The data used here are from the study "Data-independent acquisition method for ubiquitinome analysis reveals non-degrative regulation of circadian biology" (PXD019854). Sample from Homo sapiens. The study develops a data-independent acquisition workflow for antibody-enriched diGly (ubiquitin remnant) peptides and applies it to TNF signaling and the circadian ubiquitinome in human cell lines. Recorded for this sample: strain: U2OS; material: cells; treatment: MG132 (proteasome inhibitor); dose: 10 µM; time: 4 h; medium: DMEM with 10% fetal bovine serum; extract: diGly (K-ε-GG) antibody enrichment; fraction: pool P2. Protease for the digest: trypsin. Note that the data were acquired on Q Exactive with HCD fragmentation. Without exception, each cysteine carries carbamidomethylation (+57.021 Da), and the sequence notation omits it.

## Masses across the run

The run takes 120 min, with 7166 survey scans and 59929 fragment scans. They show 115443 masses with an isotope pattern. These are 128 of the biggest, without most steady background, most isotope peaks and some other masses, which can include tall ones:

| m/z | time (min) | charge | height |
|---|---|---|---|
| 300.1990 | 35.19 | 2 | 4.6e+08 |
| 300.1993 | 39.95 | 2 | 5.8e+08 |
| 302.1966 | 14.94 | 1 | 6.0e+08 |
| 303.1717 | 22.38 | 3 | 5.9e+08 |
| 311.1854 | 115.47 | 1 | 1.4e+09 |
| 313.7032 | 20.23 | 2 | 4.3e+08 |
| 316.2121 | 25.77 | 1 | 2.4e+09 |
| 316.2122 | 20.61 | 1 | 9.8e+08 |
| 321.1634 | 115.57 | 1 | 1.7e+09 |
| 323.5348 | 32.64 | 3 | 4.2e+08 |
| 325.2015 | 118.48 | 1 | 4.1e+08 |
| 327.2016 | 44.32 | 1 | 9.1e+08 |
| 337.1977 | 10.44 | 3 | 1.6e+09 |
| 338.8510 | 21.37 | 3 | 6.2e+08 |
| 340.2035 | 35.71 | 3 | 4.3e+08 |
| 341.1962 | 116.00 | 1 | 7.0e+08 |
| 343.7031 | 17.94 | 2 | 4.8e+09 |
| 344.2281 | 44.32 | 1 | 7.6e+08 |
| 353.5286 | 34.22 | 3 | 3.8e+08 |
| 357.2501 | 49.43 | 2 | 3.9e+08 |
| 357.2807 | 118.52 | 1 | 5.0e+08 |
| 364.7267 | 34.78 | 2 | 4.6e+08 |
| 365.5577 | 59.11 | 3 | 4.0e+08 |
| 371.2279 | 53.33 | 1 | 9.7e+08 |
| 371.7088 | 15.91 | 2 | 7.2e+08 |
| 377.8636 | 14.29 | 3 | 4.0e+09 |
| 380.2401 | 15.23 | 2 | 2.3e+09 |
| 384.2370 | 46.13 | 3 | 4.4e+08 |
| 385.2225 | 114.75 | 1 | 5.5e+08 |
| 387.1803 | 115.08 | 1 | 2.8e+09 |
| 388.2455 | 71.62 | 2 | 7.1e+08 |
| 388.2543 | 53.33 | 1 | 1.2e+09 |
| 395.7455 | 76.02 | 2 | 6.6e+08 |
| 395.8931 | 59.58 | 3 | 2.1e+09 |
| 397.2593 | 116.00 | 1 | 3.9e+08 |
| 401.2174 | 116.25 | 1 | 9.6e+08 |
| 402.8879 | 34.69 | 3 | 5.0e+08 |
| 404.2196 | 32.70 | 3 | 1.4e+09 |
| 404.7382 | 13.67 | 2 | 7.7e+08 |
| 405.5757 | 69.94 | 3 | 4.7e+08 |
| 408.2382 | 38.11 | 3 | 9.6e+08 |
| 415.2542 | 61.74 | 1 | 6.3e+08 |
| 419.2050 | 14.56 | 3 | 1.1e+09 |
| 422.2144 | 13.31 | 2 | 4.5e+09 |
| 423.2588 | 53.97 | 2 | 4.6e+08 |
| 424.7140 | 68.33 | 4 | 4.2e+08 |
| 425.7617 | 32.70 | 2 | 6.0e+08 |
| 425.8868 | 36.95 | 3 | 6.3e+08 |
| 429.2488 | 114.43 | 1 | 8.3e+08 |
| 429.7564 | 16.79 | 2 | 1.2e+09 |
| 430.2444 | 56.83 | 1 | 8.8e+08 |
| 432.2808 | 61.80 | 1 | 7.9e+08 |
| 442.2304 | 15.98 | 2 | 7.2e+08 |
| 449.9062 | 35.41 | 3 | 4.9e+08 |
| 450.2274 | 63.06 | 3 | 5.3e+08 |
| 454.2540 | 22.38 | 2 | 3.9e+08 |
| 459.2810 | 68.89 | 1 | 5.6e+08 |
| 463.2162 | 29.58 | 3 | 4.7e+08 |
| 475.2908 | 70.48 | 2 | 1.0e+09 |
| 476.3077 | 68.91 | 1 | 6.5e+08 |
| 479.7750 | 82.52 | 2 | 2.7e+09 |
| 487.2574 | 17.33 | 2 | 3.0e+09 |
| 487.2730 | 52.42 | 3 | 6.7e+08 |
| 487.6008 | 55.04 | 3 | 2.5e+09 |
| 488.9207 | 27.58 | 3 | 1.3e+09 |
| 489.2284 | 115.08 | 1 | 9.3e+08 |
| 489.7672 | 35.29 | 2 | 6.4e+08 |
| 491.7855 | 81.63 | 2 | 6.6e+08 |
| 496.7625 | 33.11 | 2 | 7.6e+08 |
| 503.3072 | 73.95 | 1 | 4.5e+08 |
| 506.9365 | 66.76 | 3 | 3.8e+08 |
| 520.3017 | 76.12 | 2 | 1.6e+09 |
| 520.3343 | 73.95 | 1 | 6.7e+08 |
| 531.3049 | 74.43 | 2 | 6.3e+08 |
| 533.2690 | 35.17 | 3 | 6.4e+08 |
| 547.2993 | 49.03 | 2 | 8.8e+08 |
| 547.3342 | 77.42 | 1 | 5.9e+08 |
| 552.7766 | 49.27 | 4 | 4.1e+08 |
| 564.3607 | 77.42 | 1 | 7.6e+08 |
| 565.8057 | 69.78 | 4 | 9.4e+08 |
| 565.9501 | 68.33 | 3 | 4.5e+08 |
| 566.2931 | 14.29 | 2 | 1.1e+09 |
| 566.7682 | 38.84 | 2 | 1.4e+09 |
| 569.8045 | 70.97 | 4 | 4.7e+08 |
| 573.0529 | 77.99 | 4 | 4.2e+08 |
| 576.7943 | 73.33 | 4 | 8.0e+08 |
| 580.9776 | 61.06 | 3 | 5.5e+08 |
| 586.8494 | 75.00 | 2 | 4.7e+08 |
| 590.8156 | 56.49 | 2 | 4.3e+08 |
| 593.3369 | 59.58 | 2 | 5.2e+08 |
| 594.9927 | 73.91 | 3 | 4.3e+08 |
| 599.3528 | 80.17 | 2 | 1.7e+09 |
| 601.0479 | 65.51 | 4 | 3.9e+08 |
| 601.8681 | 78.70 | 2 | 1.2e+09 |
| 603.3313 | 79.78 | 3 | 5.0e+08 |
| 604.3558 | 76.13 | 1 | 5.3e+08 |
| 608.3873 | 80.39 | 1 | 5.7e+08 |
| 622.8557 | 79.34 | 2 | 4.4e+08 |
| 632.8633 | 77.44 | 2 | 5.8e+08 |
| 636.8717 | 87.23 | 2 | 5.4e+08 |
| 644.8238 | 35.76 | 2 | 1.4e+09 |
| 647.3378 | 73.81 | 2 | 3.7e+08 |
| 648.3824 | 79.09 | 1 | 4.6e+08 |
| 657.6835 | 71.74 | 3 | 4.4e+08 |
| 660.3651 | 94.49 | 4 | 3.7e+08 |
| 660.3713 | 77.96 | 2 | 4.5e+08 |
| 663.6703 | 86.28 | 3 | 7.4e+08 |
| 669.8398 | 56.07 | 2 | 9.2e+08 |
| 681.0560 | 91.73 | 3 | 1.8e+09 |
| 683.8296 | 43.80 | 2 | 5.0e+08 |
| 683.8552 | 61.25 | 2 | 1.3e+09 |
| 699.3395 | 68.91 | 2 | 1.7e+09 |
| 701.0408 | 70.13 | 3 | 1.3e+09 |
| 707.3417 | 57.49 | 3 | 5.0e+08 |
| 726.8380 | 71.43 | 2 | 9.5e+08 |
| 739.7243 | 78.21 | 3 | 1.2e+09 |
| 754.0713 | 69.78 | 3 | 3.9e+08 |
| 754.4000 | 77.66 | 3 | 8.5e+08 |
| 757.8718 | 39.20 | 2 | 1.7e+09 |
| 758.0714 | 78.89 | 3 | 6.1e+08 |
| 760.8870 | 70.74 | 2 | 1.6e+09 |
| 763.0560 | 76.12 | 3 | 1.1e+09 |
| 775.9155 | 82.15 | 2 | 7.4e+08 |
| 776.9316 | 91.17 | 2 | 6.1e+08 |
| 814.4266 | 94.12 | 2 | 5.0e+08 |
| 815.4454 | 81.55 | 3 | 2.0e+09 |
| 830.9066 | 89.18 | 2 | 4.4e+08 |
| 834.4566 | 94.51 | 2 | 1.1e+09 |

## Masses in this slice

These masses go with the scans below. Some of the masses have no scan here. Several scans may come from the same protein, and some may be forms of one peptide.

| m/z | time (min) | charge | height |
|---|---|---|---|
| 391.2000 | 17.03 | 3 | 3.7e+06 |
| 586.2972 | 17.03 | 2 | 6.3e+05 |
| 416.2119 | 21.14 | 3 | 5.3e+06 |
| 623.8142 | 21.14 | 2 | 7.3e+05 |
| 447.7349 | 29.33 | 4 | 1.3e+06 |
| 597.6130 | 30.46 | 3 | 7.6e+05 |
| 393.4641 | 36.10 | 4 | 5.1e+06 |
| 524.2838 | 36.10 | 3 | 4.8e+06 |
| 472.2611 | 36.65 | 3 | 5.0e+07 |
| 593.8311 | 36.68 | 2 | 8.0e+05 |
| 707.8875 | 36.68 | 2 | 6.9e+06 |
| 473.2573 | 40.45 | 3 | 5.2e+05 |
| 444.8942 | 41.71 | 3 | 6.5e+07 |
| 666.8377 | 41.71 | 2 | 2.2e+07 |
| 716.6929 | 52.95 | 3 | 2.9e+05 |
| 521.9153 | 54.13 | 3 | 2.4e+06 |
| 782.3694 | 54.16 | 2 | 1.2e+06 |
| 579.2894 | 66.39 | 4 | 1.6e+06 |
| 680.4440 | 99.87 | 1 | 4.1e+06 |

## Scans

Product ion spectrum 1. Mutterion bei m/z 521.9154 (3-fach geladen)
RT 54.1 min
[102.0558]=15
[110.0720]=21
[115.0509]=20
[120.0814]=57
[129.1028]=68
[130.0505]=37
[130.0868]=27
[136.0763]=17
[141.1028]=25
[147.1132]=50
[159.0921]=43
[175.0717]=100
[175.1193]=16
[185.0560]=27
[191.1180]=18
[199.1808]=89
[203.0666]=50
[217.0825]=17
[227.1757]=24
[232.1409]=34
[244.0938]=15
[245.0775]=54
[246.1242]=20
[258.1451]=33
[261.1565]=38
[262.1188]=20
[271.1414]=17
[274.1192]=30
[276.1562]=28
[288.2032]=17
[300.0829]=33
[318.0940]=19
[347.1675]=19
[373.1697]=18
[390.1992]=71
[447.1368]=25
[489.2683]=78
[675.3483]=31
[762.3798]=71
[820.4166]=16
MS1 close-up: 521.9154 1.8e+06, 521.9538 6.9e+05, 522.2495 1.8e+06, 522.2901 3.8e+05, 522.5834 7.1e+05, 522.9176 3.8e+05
What it could be:
- DSDELK(gg)SWVNEK: 99%
Source protein: Spectrin alpha chain, non-erythrocytic 1 (SPTAN1, Q13813)
Ions assigned:
[102.0558]=15 = immonium E
[110.0720]=21 = unassigned
[115.0509]=20 = unassigned
[120.0814]=57 = unassigned
[129.1028]=68 = y1-H2O
[130.0505]=37 = unassigned
[130.0868]=27 = y1-NH3
[136.0763]=17 = unassigned
[141.1028]=25 = unassigned
[147.1132]=50 = y1
[159.0921]=43 = immonium W
[175.0717]=100 = a2
[175.1193]=16 = unassigned
[185.0560]=27 = b2-H2O
[191.1180]=18 = unassigned
[199.1808]=89 = unassigned
[203.0666]=50 = b2
[217.0825]=17 = DE-CO internal
[227.1757]=24 = unassigned
[232.1409]=34 = unassigned
[244.0938]=15 = NE internal
[245.0775]=54 = DE internal
[246.1242]=20 = SW-CO internal
[258.1451]=33 = y2-H2O
[261.1565]=38 = unassigned
[262.1188]=20 = unassigned
[271.1414]=17 = unassigned
[274.1192]=30 = SW internal
[276.1562]=28 = y2
[288.2032]=17 = unassigned
[300.0829]=33 = b3-H2O
[318.0940]=19 = b3
[347.1675]=19 = unassigned
[373.1697]=18 = y3-NH3
[390.1992]=71 = y3
[447.1368]=25 = b4
[489.2683]=78 = y4
[675.3483]=31 = y5
[762.3798]=71 = y6
[820.4166]=16 = unassigned

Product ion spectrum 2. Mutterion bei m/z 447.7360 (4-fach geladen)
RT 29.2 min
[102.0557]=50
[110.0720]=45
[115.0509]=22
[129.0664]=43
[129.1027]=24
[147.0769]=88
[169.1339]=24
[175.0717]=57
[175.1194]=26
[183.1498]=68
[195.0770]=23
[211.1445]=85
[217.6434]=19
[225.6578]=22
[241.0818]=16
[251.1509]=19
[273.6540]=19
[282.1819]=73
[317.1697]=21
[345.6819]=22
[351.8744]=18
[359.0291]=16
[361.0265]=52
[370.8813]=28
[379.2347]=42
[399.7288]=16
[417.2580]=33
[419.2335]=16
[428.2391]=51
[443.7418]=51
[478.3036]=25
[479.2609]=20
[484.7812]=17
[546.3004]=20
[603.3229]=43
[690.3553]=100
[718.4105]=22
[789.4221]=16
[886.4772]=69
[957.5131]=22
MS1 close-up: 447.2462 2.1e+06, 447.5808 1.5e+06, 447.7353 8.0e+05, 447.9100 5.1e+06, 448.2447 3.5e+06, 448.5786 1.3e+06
What it could be:
- K(gg)HALLEADVAAHQDR: 45%
- AAPEMVSLLKRNNCGK: 5%
The evidence is split between these peptides.
Source protein: Spectrin alpha chain, non-erythrocytic 1 (SPTAN1, Q13813), if the peptide is right
Ions assigned, taking the likeliest candidate:
[102.0557]=50 = immonium E
[110.0720]=45 = immonium H
[115.0509]=22 = unassigned
[129.0664]=43 = unassigned
[129.1027]=24 = unassigned
[147.0769]=88 = unassigned
[169.1339]=24 = unassigned
[175.0717]=57 = unassigned
[175.1194]=26 = y1
[183.1498]=68 = unassigned
[195.0770]=23 = unassigned
[211.1445]=85 = unassigned
[217.6434]=19 = unassigned
[225.6578]=22 = unassigned
[241.0818]=16 = unassigned
[251.1509]=19 = unassigned
[273.6540]=19 = unassigned
[282.1819]=73 = unassigned
[317.1697]=21 = unassigned
[345.6819]=22 = unassigned
[351.8744]=18 = unassigned
[359.0291]=16 = unassigned
[361.0265]=52 = unassigned
[370.8813]=28 = unassigned
[379.2347]=42 = unassigned
[399.7288]=16 = unassigned
[417.2580]=33 = unassigned
[419.2335]=16 = unassigned
[428.2391]=51 = unassigned
[443.7418]=51 = unassigned
[478.3036]=25 = unassigned
[479.2609]=20 = unassigned
[484.7812]=17 = unassigned
[546.3004]=20 = b9(2+)
[603.3229]=43 = unassigned
[690.3553]=100 = unassigned
[718.4105]=22 = unassigned
[789.4221]=16 = b6-NH3
[886.4772]=69 = unassigned
[957.5131]=22 = unassigned

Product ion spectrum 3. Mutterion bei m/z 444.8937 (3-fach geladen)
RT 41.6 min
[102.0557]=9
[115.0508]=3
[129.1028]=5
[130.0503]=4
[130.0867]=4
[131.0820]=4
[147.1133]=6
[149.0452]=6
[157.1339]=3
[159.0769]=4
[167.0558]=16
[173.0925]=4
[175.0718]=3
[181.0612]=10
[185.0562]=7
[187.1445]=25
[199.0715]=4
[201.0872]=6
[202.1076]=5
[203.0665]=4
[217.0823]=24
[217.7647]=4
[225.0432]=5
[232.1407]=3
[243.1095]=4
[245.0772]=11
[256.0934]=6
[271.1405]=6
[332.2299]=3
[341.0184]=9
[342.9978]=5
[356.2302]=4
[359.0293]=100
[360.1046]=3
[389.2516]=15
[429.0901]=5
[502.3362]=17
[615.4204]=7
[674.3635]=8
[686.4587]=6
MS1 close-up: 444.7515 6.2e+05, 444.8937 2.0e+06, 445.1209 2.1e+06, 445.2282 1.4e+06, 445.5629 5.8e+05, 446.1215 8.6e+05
What it could be:
- DEDSAEALLK(gg)K: 99%
Source protein: Spectrin alpha chain, non-erythrocytic 1 (SPTAN1, Q13813)
Ions assigned:
[102.0557]=9 = immonium E
[115.0508]=3 = unassigned
[129.1028]=5 = y1-H2O
[130.0503]=4 = unassigned
[130.0867]=4 = y1-NH3
[131.0820]=4 = unassigned
[147.1133]=6 = y1
[149.0452]=6 = unassigned
[157.1339]=3 = unassigned
[159.0769]=4 = unassigned
[167.0558]=16 = unassigned
[173.0925]=4 = unassigned
[175.0718]=3 = unassigned
[181.0612]=10 = unassigned
[185.0562]=7 = unassigned
[187.1445]=25 = unassigned
[199.0715]=4 = unassigned
[201.0872]=6 = unassigned
[202.1076]=5 = unassigned
[203.0665]=4 = unassigned
[217.0823]=24 = a2
[217.7647]=4 = unassigned
[225.0432]=5 = unassigned
[232.1407]=3 = unassigned
[243.1095]=4 = unassigned
[245.0772]=11 = b2
[256.0934]=6 = unassigned
[271.1405]=6 = unassigned
[332.2299]=3 = unassigned
[341.0184]=9 = unassigned
[342.9978]=5 = unassigned
[356.2302]=4 = unassigned
[359.0293]=100 = unassigned
[360.1046]=3 = b3
[389.2516]=15 = y2
[429.0901]=5 = unassigned
[502.3362]=17 = y3
[615.4204]=7 = y4
[674.3635]=8 = unassigned
[686.4587]=6 = y5

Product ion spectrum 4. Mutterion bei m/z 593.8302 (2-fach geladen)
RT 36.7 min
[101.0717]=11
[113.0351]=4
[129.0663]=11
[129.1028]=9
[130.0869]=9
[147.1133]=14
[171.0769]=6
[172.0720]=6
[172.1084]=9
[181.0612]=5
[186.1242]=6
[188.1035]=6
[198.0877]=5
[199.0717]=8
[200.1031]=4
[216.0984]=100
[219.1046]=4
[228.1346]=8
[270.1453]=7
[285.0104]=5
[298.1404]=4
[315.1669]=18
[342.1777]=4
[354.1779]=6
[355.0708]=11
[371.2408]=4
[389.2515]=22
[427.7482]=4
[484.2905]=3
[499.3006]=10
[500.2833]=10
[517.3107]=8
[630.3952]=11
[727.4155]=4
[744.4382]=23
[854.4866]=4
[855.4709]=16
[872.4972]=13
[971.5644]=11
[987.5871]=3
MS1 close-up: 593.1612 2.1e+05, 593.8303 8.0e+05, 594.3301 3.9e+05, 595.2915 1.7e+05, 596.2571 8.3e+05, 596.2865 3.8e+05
What it could be:
- TNVQNLQK(gg)K: 99%
Source protein: Spectrin alpha chain, non-erythrocytic 1 (SPTAN1, Q13813)
Ions assigned:
[101.0717]=11 = immonium Q
[113.0351]=4 = unassigned
[129.0663]=11 = unassigned
[129.1028]=9 = y1-H2O
[130.0869]=9 = y1-NH3
[147.1133]=14 = y1
[171.0769]=6 = unassigned
[172.0720]=6 = unassigned
[172.1084]=9 = unassigned
[181.0612]=5 = unassigned
[186.1242]=6 = unassigned
[188.1035]=6 = a2
[198.0877]=5 = b2-H2O
[199.0717]=8 = b2-NH3
[200.1031]=4 = unassigned
[216.0984]=100 = b2
[219.1046]=4 = unassigned
[228.1346]=8 = VQ internal
[270.1453]=7 = unassigned
[285.0104]=5 = unassigned
[298.1404]=4 = b3-NH3
[315.1669]=18 = b3
[342.1777]=4 = NVQ internal
[354.1779]=6 = unassigned
[355.0708]=11 = unassigned
[371.2408]=4 = y2-H2O
[389.2515]=22 = y2
[427.7482]=4 = unassigned
[484.2905]=3 = LQK(gg) internal
[499.3006]=10 = y3-H2O
[500.2833]=10 = y3-NH3
[517.3107]=8 = y3
[630.3952]=11 = y4
[727.4155]=4 = y5-NH3
[744.4382]=23 = y5
[854.4866]=4 = unassigned
[855.4709]=16 = y6-NH3
[872.4972]=13 = y6
[971.5644]=11 = y7
[987.5871]=3 = unassigned

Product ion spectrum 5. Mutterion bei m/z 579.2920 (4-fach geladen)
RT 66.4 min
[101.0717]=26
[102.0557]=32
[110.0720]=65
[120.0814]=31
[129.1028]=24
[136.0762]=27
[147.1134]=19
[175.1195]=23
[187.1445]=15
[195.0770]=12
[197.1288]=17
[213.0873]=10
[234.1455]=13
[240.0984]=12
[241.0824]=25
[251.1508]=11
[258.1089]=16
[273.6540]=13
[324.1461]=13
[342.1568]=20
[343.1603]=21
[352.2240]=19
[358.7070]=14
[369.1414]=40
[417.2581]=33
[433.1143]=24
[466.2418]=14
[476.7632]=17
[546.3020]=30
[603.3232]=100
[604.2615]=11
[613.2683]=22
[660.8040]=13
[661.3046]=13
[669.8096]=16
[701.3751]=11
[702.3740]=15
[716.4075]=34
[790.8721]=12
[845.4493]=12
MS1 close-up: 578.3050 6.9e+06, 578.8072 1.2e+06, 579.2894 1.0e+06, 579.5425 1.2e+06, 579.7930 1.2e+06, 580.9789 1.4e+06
What it could be:
- QEQIDNQYHSLLELGEK(gg)R: 90%
Source protein: a variant or close relative of Spectrin alpha chain, non-erythrocytic 1 (SPTAN1, Q13813)
Ions assigned:
[101.0717]=26 = a1
[102.0557]=32 = immonium E
[110.0720]=65 = immonium H
[120.0814]=31 = unassigned
[129.1028]=24 = unassigned
[136.0762]=27 = immonium Y
[147.1134]=19 = unassigned
[175.1195]=23 = y1
[187.1445]=15 = unassigned
[195.0770]=12 = unassigned
[197.1288]=17 = unassigned
[213.0873]=10 = unassigned
[234.1455]=13 = unassigned
[240.0984]=12 = b2-H2O
[241.0824]=25 = b2-NH3
[251.1508]=11 = unassigned
[258.1089]=16 = b2
[273.6540]=13 = y3(2+)
[324.1461]=13 = unassigned
[342.1568]=20 = unassigned
[343.1603]=21 = IDN internal
[352.2240]=19 = unassigned
[358.7070]=14 = y5(2+)
[369.1414]=40 = b3-NH3
[417.2581]=33 = y2
[433.1143]=24 = unassigned
[466.2418]=14 = unassigned
[476.7632]=17 = unassigned
[546.3020]=30 = y3
[603.3232]=100 = y4
[604.2615]=11 = unassigned
[613.2683]=22 = b10-H2O(2+)
[660.8040]=13 = unassigned
[661.3046]=13 = unassigned
[669.8096]=16 = b11-H2O(2+)
[701.3751]=11 = unassigned
[702.3740]=15 = unassigned
[716.4075]=34 = y5
[790.8721]=12 = b13-H2O(2+)
[845.4493]=12 = y6

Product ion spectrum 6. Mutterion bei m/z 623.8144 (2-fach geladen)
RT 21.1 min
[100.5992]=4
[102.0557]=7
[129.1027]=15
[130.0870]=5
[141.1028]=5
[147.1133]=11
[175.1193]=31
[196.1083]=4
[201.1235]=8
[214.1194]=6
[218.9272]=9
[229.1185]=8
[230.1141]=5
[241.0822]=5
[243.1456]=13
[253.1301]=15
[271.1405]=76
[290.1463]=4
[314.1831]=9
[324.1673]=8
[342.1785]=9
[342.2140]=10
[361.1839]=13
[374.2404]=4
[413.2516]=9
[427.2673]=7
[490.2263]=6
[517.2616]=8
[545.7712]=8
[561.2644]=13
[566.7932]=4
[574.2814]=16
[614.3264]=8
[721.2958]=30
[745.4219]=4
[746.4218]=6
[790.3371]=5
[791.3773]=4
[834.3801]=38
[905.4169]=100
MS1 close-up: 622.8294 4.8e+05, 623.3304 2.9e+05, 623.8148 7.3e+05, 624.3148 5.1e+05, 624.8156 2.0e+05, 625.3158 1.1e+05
What it could be:
- VK(gg)ALCAEADR: 99%
Source protein: Spectrin alpha chain, non-erythrocytic 1 (SPTAN1, Q13813)
Ions assigned:
[100.5992]=4 = unassigned
[102.0557]=7 = immonium E
[129.1027]=15 = unassigned
[130.0870]=5 = unassigned
[141.1028]=5 = unassigned
[147.1133]=11 = unassigned
[175.1193]=31 = y1
[196.1083]=4 = unassigned
[201.1235]=8 = unassigned
[214.1194]=6 = unassigned
[218.9272]=9 = unassigned
[229.1185]=8 = unassigned
[230.1141]=5 = unassigned
[241.0822]=5 = unassigned
[243.1456]=13 = unassigned
[253.1301]=15 = unassigned
[271.1405]=76 = unassigned
[290.1463]=4 = y2
[314.1831]=9 = K(gg)A internal
[324.1673]=8 = unassigned
[342.1785]=9 = unassigned
[342.2140]=10 = b2
[361.1839]=13 = y3
[374.2404]=4 = unassigned
[413.2516]=9 = b3
[427.2673]=7 = K(gg)AL internal
[490.2263]=6 = y4
[517.2616]=8 = unassigned
[545.7712]=8 = unassigned
[561.2644]=13 = y5
[566.7932]=4 = unassigned
[574.2814]=16 = y9(2+)
[614.3264]=8 = unassigned
[721.2958]=30 = y6
[745.4219]=4 = unassigned
[746.4218]=6 = unassigned
[790.3371]=5 = unassigned
[791.3773]=4 = unassigned
[834.3801]=38 = y7
[905.4169]=100 = y8

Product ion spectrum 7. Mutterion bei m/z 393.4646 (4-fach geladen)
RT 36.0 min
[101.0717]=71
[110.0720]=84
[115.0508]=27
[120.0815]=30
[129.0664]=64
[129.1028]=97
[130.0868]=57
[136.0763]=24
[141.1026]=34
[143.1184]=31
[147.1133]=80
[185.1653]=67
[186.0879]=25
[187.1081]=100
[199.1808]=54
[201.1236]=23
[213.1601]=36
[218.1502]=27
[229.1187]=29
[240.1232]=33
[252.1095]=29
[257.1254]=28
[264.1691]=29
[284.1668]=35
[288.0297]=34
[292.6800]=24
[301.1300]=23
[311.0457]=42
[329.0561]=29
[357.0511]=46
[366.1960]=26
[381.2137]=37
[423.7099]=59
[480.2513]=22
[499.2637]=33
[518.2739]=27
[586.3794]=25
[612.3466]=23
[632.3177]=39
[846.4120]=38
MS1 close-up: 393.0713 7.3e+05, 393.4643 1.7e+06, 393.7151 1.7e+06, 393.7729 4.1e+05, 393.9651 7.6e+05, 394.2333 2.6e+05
What it could be:
- AGQK(gg)LIDVNHYAK: 99%
Source protein: Spectrin alpha chain, non-erythrocytic 1 (SPTAN1, Q13813)
Ions assigned:
[101.0717]=71 = a2
[110.0720]=84 = immonium H
[115.0508]=27 = unassigned
[120.0815]=30 = unassigned
[129.0664]=64 = b2
[129.1028]=97 = y1-H2O
[130.0868]=57 = y1-NH3
[136.0763]=24 = immonium Y
[141.1026]=34 = unassigned
[143.1184]=31 = unassigned
[147.1133]=80 = y1
[185.1653]=67 = unassigned
[186.0879]=25 = GQ internal
[187.1081]=100 = unassigned
[199.1808]=54 = unassigned
[201.1236]=23 = y2-NH3
[213.1601]=36 = unassigned
[218.1502]=27 = y2
[229.1187]=29 = ID internal
[240.1232]=33 = unassigned
[252.1095]=29 = NH internal
[257.1254]=28 = b3
[264.1691]=29 = unassigned
[284.1668]=35 = unassigned
[288.0297]=34 = unassigned
[292.6800]=24 = unassigned
[301.1300]=23 = HY internal
[311.0457]=42 = unassigned
[329.0561]=29 = unassigned
[357.0511]=46 = unassigned
[366.1960]=26 = y6(2+)
[381.2137]=37 = y3
[423.7099]=59 = y7(2+)
[480.2513]=22 = y8(2+)
[499.2637]=33 = b4
[518.2739]=27 = y4
[586.3794]=25 = unassigned
[612.3466]=23 = b5
[632.3177]=39 = y5
[846.4120]=38 = y7

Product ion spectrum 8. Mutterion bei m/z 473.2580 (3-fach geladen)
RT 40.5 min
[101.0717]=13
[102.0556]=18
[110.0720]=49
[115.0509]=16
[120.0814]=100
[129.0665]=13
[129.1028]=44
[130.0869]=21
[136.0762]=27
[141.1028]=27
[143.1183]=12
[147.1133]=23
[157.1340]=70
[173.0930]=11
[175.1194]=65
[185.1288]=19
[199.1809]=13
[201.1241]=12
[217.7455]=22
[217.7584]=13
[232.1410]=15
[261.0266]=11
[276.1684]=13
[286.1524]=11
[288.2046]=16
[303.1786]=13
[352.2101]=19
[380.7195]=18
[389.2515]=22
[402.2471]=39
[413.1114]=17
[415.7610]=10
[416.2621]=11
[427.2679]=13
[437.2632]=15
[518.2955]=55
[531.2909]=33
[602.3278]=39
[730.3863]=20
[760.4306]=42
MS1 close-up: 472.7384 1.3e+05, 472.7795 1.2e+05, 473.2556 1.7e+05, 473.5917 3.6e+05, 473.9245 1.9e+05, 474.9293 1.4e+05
What it could be:
- QGK(gg)LFGAAEVQR: 99%
Source protein: Spectrin alpha chain, non-erythrocytic 1 (SPTAN1, Q13813)
Ions assigned:
[101.0717]=13 = a1
[102.0556]=18 = immonium E
[110.0720]=49 = unassigned
[115.0509]=16 = unassigned
[120.0814]=100 = immonium F
[129.0665]=13 = unassigned
[129.1028]=44 = unassigned
[130.0869]=21 = unassigned
[136.0762]=27 = unassigned
[141.1028]=27 = unassigned
[143.1183]=12 = unassigned
[147.1133]=23 = unassigned
[157.1340]=70 = unassigned
[173.0930]=11 = unassigned
[175.1194]=65 = y1
[185.1288]=19 = unassigned
[199.1809]=13 = unassigned
[201.1241]=12 = unassigned
[217.7455]=22 = unassigned
[217.7584]=13 = unassigned
[232.1410]=15 = unassigned
[261.0266]=11 = unassigned
[276.1684]=13 = unassigned
[286.1524]=11 = y2-NH3
[288.2046]=16 = unassigned
[303.1786]=13 = y2
[352.2101]=19 = unassigned
[380.7195]=18 = unassigned
[389.2515]=22 = unassigned
[402.2471]=39 = y3
[413.1114]=17 = unassigned
[415.7610]=10 = unassigned
[416.2621]=11 = unassigned
[427.2679]=13 = unassigned
[437.2632]=15 = unassigned
[518.2955]=55 = unassigned
[531.2909]=33 = y4
[602.3278]=39 = y5
[730.3863]=20 = y7
[760.4306]=42 = unassigned

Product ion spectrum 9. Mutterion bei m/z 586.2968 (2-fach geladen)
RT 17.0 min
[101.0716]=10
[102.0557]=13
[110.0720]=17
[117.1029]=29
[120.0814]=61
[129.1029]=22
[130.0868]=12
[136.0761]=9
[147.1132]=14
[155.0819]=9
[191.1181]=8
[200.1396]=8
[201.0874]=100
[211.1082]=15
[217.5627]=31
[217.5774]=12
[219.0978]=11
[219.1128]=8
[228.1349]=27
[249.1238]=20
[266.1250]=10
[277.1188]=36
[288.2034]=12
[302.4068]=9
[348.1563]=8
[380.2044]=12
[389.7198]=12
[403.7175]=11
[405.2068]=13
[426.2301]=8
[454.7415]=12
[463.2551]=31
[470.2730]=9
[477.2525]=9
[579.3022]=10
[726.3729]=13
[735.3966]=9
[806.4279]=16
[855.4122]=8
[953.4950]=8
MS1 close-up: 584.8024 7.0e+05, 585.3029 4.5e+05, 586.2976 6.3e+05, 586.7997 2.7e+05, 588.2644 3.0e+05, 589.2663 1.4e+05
What it could be:
- VQK(gg)HQAFEA: 99%
Source protein: Spectrin alpha chain, non-erythrocytic 1 (SPTAN1, Q13813)
Ions assigned:
[101.0716]=10 = immonium Q
[102.0557]=13 = immonium E
[110.0720]=17 = immonium H
[117.1029]=29 = unassigned
[120.0814]=61 = immonium F
[129.1029]=22 = unassigned
[130.0868]=12 = unassigned
[136.0761]=9 = unassigned
[147.1132]=14 = unassigned
[155.0819]=9 = unassigned
[191.1181]=8 = AF-CO internal
[200.1396]=8 = a2
[201.0874]=100 = y2-H2O
[211.1082]=15 = b2-NH3
[217.5627]=31 = unassigned
[217.5774]=12 = unassigned
[219.0978]=11 = y2
[219.1128]=8 = AF internal
[228.1349]=27 = b2
[249.1238]=20 = FE-CO internal
[266.1250]=10 = HQ internal
[277.1188]=36 = FE internal
[288.2034]=12 = unassigned
[302.4068]=9 = unassigned
[348.1563]=8 = y3-H2O
[380.2044]=12 = K(gg)H internal
[389.7198]=12 = unassigned
[403.7175]=11 = b6(2+)
[405.2068]=13 = unassigned
[426.2301]=8 = unassigned
[454.7415]=12 = unassigned
[463.2551]=31 = unassigned
[470.2730]=9 = b3
[477.2525]=9 = b7(2+)
[579.3022]=10 = K(gg)HQA internal
[726.3729]=13 = unassigned
[735.3966]=9 = b5
[806.4279]=16 = b6
[855.4122]=8 = unassigned
[953.4950]=8 = b7

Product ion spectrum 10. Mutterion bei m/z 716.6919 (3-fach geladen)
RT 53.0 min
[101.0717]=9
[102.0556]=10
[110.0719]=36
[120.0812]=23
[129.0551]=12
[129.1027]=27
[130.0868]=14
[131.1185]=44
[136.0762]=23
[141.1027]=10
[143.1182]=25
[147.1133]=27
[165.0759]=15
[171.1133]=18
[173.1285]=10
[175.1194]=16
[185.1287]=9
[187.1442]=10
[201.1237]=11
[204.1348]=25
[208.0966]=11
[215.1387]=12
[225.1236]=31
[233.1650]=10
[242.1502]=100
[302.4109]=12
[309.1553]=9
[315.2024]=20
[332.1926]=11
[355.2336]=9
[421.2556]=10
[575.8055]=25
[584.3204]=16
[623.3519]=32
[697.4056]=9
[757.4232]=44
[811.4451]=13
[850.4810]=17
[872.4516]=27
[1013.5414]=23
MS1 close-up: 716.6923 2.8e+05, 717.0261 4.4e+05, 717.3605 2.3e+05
What it could be:
- LQIASDENYK(gg)DPTNLQGK: 90%
Source protein: Spectrin alpha chain, non-erythrocytic 1 (SPTAN1, Q13813)
Ions assigned:
[101.0717]=9 = immonium Q
[102.0556]=10 = immonium E
[110.0719]=36 = unassigned
[120.0812]=23 = unassigned
[129.0551]=12 = unassigned
[129.1027]=27 = y1-H2O
[130.0868]=14 = y1-NH3
[131.1185]=44 = unassigned
[136.0762]=23 = immonium Y
[141.1027]=10 = unassigned
[143.1182]=25 = unassigned
[147.1133]=27 = y1
[165.0759]=15 = unassigned
[171.1133]=18 = unassigned
[173.1285]=10 = unassigned
[175.1194]=16 = unassigned
[185.1287]=9 = unassigned
[187.1442]=10 = unassigned
[201.1237]=11 = unassigned
[204.1348]=25 = y2
[208.0966]=11 = unassigned
[215.1387]=12 = unassigned
[225.1236]=31 = b2-NH3
[233.1650]=10 = unassigned
[242.1502]=100 = b2
[302.4109]=12 = unassigned
[309.1553]=9 = unassigned
[315.2024]=20 = unassigned
[332.1926]=11 = y3
[355.2336]=9 = b3
[421.2556]=10 = unassigned
[575.8055]=25 = unassigned
[584.3204]=16 = unassigned
[623.3519]=32 = unassigned
[697.4056]=9 = unassigned
[757.4232]=44 = y7
[811.4451]=13 = unassigned
[850.4810]=17 = unassigned
[872.4516]=27 = y8
[1013.5414]=23 = unassigned
Further peaks fit a co-eluting peptide: VAIHYINPPNPAK/2 at m/z 717.40, with b2 171.1133, y3 315.2024, b4 421.2556, b5 584.3204, y6 623.3519, b6 697.4056, b7 811.4451, y8 850.4810, y9 1013.5414

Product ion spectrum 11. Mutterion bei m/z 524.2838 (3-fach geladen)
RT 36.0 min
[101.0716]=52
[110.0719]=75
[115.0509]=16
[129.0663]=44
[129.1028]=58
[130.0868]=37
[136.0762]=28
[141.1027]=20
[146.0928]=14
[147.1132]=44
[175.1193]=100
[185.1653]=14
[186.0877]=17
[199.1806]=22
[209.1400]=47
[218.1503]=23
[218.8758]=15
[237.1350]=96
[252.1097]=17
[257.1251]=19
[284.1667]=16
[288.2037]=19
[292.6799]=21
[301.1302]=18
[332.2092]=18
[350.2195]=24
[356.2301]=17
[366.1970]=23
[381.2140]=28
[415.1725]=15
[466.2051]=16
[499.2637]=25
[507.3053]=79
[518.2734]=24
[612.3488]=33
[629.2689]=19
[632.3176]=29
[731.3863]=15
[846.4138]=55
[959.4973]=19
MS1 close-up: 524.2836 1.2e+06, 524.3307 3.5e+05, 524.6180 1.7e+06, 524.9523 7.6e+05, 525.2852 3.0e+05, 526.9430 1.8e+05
Same neutral mass as scan 7, at another charge and at about the same time. Recurring here: that scan's b5, y1, y2, y3, y4, y5, y6(2+) and y7.
What it could be:
- AGQK(gg)LIDVNHYAK: 99%
Source protein: Spectrin alpha chain, non-erythrocytic 1 (SPTAN1, Q13813)
Ions assigned:
[101.0716]=52 = a2
[110.0719]=75 = immonium H
[115.0509]=16 = unassigned
[129.0663]=44 = b2
[129.1028]=58 = y1-H2O
[130.0868]=37 = y1-NH3
[136.0762]=28 = immonium Y
[141.1027]=20 = unassigned
[146.0928]=14 = unassigned
[147.1132]=44 = y1
[175.1193]=100 = unassigned
[185.1653]=14 = unassigned
[186.0877]=17 = GQ internal
[199.1806]=22 = unassigned
[209.1400]=47 = unassigned
[218.1503]=23 = y2
[218.8758]=15 = unassigned
[237.1350]=96 = unassigned
[252.1097]=17 = NH internal
[257.1251]=19 = b3
[284.1667]=16 = unassigned
[288.2037]=19 = unassigned
[292.6799]=21 = unassigned
[301.1302]=18 = HY internal
[332.2092]=18 = unassigned
[350.2195]=24 = unassigned
[356.2301]=17 = K(gg)L internal
[366.1970]=23 = y6(2+)
[381.2140]=28 = y3
[415.1725]=15 = NHY internal
[466.2051]=16 = DVNH internal
[499.2637]=25 = b4
[507.3053]=79 = unassigned
[518.2734]=24 = y4
[612.3488]=33 = b5
[629.2689]=19 = unassigned
[632.3176]=29 = y5
[731.3863]=15 = y6
[846.4138]=55 = y7
[959.4973]=19 = y8

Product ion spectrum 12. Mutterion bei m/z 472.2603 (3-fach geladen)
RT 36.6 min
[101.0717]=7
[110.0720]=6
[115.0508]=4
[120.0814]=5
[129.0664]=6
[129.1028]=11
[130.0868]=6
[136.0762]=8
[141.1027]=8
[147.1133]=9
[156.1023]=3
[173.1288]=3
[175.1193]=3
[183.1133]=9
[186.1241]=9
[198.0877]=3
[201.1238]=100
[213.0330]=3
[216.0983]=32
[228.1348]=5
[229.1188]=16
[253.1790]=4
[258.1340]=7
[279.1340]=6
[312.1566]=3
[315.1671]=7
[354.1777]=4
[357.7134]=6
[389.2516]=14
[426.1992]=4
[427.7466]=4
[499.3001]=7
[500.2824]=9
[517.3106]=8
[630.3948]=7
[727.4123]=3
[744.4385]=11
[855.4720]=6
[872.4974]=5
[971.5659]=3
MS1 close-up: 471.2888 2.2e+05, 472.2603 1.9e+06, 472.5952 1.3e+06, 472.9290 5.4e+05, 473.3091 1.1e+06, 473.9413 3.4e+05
Compared with scan 4, this peptide measures about 228.11 Da heavier. The two peak together, so the shorter may have broken off the longer in the ion source. Shared peaks include that scan's y1, y2, y3, y4, y5, y6 and y7.
What it could be:
- DLTNVQNLQK(gg)K: 99%
Source protein: Spectrin alpha chain, non-erythrocytic 1 (SPTAN1, Q13813)
Ions assigned:
[101.0717]=7 = immonium Q
[110.0720]=6 = unassigned
[115.0508]=4 = unassigned
[120.0814]=5 = unassigned
[129.0664]=6 = unassigned
[129.1028]=11 = y1-H2O
[130.0868]=6 = y1-NH3
[136.0762]=8 = unassigned
[141.1027]=8 = unassigned
[147.1133]=9 = y1
[156.1023]=3 = unassigned
[173.1288]=3 = unassigned
[175.1193]=3 = unassigned
[183.1133]=9 = unassigned
[186.1241]=9 = unassigned
[198.0877]=3 = TN-H2O internal
[201.1238]=100 = a2
[213.0330]=3 = unassigned
[216.0983]=32 = TN internal
[228.1348]=5 = VQ internal
[229.1188]=16 = b2
[253.1790]=4 = unassigned
[258.1340]=7 = unassigned
[279.1340]=6 = unassigned
[312.1566]=3 = b3-H2O
[315.1671]=7 = TNV internal
[354.1777]=4 = unassigned
[357.7134]=6 = unassigned
[389.2516]=14 = y2
[426.1992]=4 = b4-H2O
[427.7466]=4 = unassigned
[499.3001]=7 = y3-H2O
[500.2824]=9 = y3-NH3
[517.3106]=8 = y3
[630.3948]=7 = y4
[727.4123]=3 = y5-NH3
[744.4385]=11 = y5
[855.4720]=6 = y6-NH3
[872.4974]=5 = y6
[971.5659]=3 = y7

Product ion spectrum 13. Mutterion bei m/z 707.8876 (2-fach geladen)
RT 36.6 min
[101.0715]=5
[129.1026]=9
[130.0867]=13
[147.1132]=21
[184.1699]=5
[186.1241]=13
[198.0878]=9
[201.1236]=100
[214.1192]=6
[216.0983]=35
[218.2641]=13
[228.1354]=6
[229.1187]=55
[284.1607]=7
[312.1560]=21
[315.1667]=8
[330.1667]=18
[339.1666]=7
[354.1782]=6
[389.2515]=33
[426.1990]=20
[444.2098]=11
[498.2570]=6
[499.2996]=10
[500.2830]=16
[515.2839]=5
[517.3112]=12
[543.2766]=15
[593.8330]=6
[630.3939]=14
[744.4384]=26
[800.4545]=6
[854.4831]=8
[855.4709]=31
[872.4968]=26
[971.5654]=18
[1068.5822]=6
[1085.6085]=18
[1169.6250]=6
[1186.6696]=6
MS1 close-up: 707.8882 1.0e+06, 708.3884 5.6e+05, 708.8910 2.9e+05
Same neutral mass as scan 12, in a different charge state and at about the same time. Recurring here: that scan's b2, y1, y2, y3, y4, y5, y6 and y7.
What it could be:
- DLTNVQNLQK(gg)K: 99%
Source protein: Spectrin alpha chain, non-erythrocytic 1 (SPTAN1, Q13813)
Ions assigned:
[101.0715]=5 = immonium Q
[129.1026]=9 = y1-H2O
[130.0867]=13 = y1-NH3
[147.1132]=21 = y1
[184.1699]=5 = unassigned
[186.1241]=13 = NV-CO internal
[198.0878]=9 = TN-H2O internal
[201.1236]=100 = a2
[214.1192]=6 = NV internal
[216.0983]=35 = TN internal
[218.2641]=13 = unassigned
[228.1354]=6 = VQ internal
[229.1187]=55 = b2
[284.1607]=7 = unassigned
[312.1560]=21 = b3-H2O
[315.1667]=8 = TNV internal
[330.1667]=18 = b3
[339.1666]=7 = unassigned
[354.1782]=6 = unassigned
[389.2515]=33 = y2
[426.1990]=20 = b4-H2O
[444.2098]=11 = b4
[498.2570]=6 = unassigned
[499.2996]=10 = y3-H2O
[500.2830]=16 = y3-NH3
[515.2839]=5 = a5
[517.3112]=12 = y3
[543.2766]=15 = b5
[593.8330]=6 = y9(2+)
[630.3939]=14 = y4
[744.4384]=26 = y5
[800.4545]=6 = unassigned
[854.4831]=8 = unassigned
[855.4709]=31 = y6-NH3
[872.4968]=26 = y6
[971.5654]=18 = y7
[1068.5822]=6 = y8-NH3
[1085.6085]=18 = y8
[1169.6250]=6 = y9-NH3
[1186.6696]=6 = unassigned

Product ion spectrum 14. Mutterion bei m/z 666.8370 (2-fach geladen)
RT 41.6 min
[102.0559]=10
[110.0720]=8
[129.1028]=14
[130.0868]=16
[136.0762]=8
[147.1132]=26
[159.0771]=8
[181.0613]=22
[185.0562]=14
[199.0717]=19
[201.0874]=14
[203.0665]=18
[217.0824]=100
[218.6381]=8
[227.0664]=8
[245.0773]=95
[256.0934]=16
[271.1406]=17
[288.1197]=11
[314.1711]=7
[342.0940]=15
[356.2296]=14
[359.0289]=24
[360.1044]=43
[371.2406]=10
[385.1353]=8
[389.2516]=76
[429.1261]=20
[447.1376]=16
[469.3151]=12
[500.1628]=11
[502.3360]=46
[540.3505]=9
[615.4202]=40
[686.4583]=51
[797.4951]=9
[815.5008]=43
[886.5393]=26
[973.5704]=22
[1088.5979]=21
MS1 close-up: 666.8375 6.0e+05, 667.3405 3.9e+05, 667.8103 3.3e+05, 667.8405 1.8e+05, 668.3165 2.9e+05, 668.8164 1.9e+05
The same neutral mass as scan 3, at another charge and at about the same time. The peaks in common include that scan's b2, b3, y1, y2, y3, y4 and y5.
What it could be:
- DEDSAEALLK(gg)K: 99%
Source protein: Spectrin alpha chain, non-erythrocytic 1 (SPTAN1, Q13813)
Ions assigned:
[102.0559]=10 = immonium E
[110.0720]=8 = unassigned
[129.1028]=14 = y1-H2O
[130.0868]=16 = y1-NH3
[136.0762]=8 = unassigned
[147.1132]=26 = y1
[159.0771]=8 = SA internal
[181.0613]=22 = unassigned
[185.0562]=14 = DS-H2O internal
[199.0717]=19 = unassigned
[201.0874]=14 = AE internal
[203.0665]=18 = DS internal
[217.0824]=100 = a2
[218.6381]=8 = unassigned
[227.0664]=8 = b2-H2O
[245.0773]=95 = b2
[256.0934]=16 = unassigned
[271.1406]=17 = unassigned
[288.1197]=11 = SAE internal
[314.1711]=7 = EAL internal
[342.0940]=15 = b3-H2O
[356.2296]=14 = LK(gg) internal
[359.0289]=24 = unassigned
[360.1044]=43 = b3
[371.2406]=10 = y2-H2O
[385.1353]=8 = unassigned
[389.2516]=76 = y2
[429.1261]=20 = b4-H2O
[447.1376]=16 = b4
[469.3151]=12 = LLK(gg) internal
[500.1628]=11 = b5-H2O
[502.3360]=46 = y3
[540.3505]=9 = ALLK(gg) internal
[615.4202]=40 = y4
[686.4583]=51 = y5
[797.4951]=9 = y6-H2O
[815.5008]=43 = y6
[886.5393]=26 = y7
[973.5704]=22 = y8
[1088.5979]=21 = y9

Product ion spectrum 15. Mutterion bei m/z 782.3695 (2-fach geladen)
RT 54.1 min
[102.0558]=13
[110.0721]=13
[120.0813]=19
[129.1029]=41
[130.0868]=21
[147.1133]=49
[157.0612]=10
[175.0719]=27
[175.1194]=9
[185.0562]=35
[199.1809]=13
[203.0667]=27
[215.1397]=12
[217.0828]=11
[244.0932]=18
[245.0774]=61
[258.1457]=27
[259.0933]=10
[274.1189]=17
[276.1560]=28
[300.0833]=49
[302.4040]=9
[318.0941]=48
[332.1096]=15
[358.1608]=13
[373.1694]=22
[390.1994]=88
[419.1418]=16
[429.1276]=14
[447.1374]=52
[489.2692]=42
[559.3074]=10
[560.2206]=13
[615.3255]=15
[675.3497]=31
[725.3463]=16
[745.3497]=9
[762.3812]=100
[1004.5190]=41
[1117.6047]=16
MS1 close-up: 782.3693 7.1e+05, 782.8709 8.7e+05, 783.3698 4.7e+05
Same neutral mass as scan 1, at another charge and at about the same time. Recurring here: that scan's b3, b4, y1, y2, y3, y4, y5 and y6.
What it could be:
- DSDELK(gg)SWVNEK: 99%
Source protein: Spectrin alpha chain, non-erythrocytic 1 (SPTAN1, Q13813)
Ions assigned:
[102.0558]=13 = immonium E
[110.0721]=13 = unassigned
[120.0813]=19 = unassigned
[129.1029]=41 = y1-H2O
[130.0868]=21 = y1-NH3
[147.1133]=49 = y1
[157.0612]=10 = unassigned
[175.0719]=27 = a2
[175.1194]=9 = unassigned
[185.0562]=35 = b2-H2O
[199.1809]=13 = unassigned
[203.0667]=27 = b2
[215.1397]=12 = unassigned
[217.0828]=11 = DE-CO internal
[244.0932]=18 = NE internal
[245.0774]=61 = DE internal
[258.1457]=27 = y2-H2O
[259.0933]=10 = unassigned
[274.1189]=17 = SW internal
[276.1560]=28 = y2
[300.0833]=49 = b3-H2O
[302.4040]=9 = unassigned
[318.0941]=48 = b3
[332.1096]=15 = SDE internal
[358.1608]=13 = DEL internal
[373.1694]=22 = y3-NH3
[390.1994]=88 = y3
[419.1418]=16 = a4
[429.1276]=14 = b4-H2O
[447.1374]=52 = b4
[489.2692]=42 = y4
[559.3074]=10 = y8(2+)
[560.2206]=13 = b5
[615.3255]=15 = K(gg)SWV internal
[675.3497]=31 = y5
[725.3463]=16 = unassigned
[745.3497]=9 = y6-NH3
[762.3812]=100 = y6
[1004.5190]=41 = y7
[1117.6047]=16 = y8

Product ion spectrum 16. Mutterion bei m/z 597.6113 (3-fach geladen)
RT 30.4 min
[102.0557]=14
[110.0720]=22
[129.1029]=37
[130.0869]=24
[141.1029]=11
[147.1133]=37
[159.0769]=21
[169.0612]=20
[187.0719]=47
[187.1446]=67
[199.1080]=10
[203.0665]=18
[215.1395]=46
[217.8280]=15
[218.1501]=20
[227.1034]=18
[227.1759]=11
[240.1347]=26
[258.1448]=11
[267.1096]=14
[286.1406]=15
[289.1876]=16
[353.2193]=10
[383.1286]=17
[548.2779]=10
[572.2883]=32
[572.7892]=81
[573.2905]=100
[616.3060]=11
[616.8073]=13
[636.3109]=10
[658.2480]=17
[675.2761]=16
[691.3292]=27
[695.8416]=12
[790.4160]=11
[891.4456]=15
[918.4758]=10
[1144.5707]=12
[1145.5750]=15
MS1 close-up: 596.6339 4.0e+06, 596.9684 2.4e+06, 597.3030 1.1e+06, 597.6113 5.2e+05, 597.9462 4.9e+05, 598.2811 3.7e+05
What it could be:
- HEDFEK(gg)SLSAQEEK: 90%
Source protein: Spectrin alpha chain, non-erythrocytic 1 (SPTAN1, Q13813)
Ions assigned:
[102.0557]=14 = immonium E
[110.0720]=22 = immonium H
[129.1029]=37 = y1-H2O
[130.0869]=24 = y1-NH3
[141.1029]=11 = unassigned
[147.1133]=37 = y1
[159.0769]=21 = unassigned
[169.0612]=20 = unassigned
[187.0719]=47 = unassigned
[187.1446]=67 = unassigned
[199.1080]=10 = unassigned
[203.0665]=18 = unassigned
[215.1395]=46 = unassigned
[217.8280]=15 = unassigned
[218.1501]=20 = unassigned
[227.1034]=18 = unassigned
[227.1759]=11 = unassigned
[240.1347]=26 = unassigned
[258.1448]=11 = y2-H2O
[267.1096]=14 = b2
[286.1406]=15 = unassigned
[289.1876]=16 = unassigned
[353.2193]=10 = unassigned
[383.1286]=17 = unassigned
[548.2779]=10 = unassigned
[572.2883]=32 = unassigned
[572.7892]=81 = unassigned
[573.2905]=100 = unassigned
[616.3060]=11 = unassigned
[616.8073]=13 = unassigned
[636.3109]=10 = unassigned
[658.2480]=17 = b5
[675.2761]=16 = unassigned
[691.3292]=27 = y6
[695.8416]=12 = unassigned
[790.4160]=11 = unassigned
[891.4456]=15 = y8
[918.4758]=10 = unassigned
[1144.5707]=12 = unassigned
[1145.5750]=15 = unassigned

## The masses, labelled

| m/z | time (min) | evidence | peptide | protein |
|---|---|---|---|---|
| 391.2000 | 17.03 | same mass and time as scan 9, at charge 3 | VQK(gg)HQAFEA | SPTAN1 |
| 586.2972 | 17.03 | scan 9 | VQK(gg)HQAFEA | SPTAN1 |
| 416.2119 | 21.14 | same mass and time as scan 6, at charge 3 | VK(gg)ALCAEADR | SPTAN1 |
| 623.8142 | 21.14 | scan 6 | VK(gg)ALCAEADR | SPTAN1 |
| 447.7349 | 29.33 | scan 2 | K(gg)HALLEADVAAHQDR (only a guess) | SPTAN1, if the peptide is right |
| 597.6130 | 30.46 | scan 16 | HEDFEK(gg)SLSAQEEK | SPTAN1 |
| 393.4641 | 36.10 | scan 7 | AGQK(gg)LIDVNHYAK | SPTAN1 |
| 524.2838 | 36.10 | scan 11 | AGQK(gg)LIDVNHYAK | SPTAN1 |
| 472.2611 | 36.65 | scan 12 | DLTNVQNLQK(gg)K | SPTAN1 |
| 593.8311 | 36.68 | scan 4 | TNVQNLQK(gg)K | SPTAN1 |
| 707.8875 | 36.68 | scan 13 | DLTNVQNLQK(gg)K | SPTAN1 |
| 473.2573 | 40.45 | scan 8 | QGK(gg)LFGAAEVQR | SPTAN1 |
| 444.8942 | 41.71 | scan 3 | DEDSAEALLK(gg)K | SPTAN1 |
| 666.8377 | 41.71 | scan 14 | DEDSAEALLK(gg)K | SPTAN1 |
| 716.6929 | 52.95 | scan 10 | LQIASDENYK(gg)DPTNLQGK | SPTAN1 |
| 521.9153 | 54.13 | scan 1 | DSDELK(gg)SWVNEK | SPTAN1 |
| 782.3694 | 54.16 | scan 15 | DSDELK(gg)SWVNEK | SPTAN1 |
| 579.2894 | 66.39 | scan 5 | QEQIDNQYHSLLELGEK(gg)R | a variant or close relative of SPTAN1 |
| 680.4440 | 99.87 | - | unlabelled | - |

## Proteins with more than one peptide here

- Scans 1, 3, 4, 5, 6, 7, 8, 9, 10, 11, 12, 13, 14, 15 and 16: 11 peptides of Spectrin alpha chain, non-erythrocytic 1 (SPTAN1, Q13813) or of its close relatives. Scan 2 may belong here too.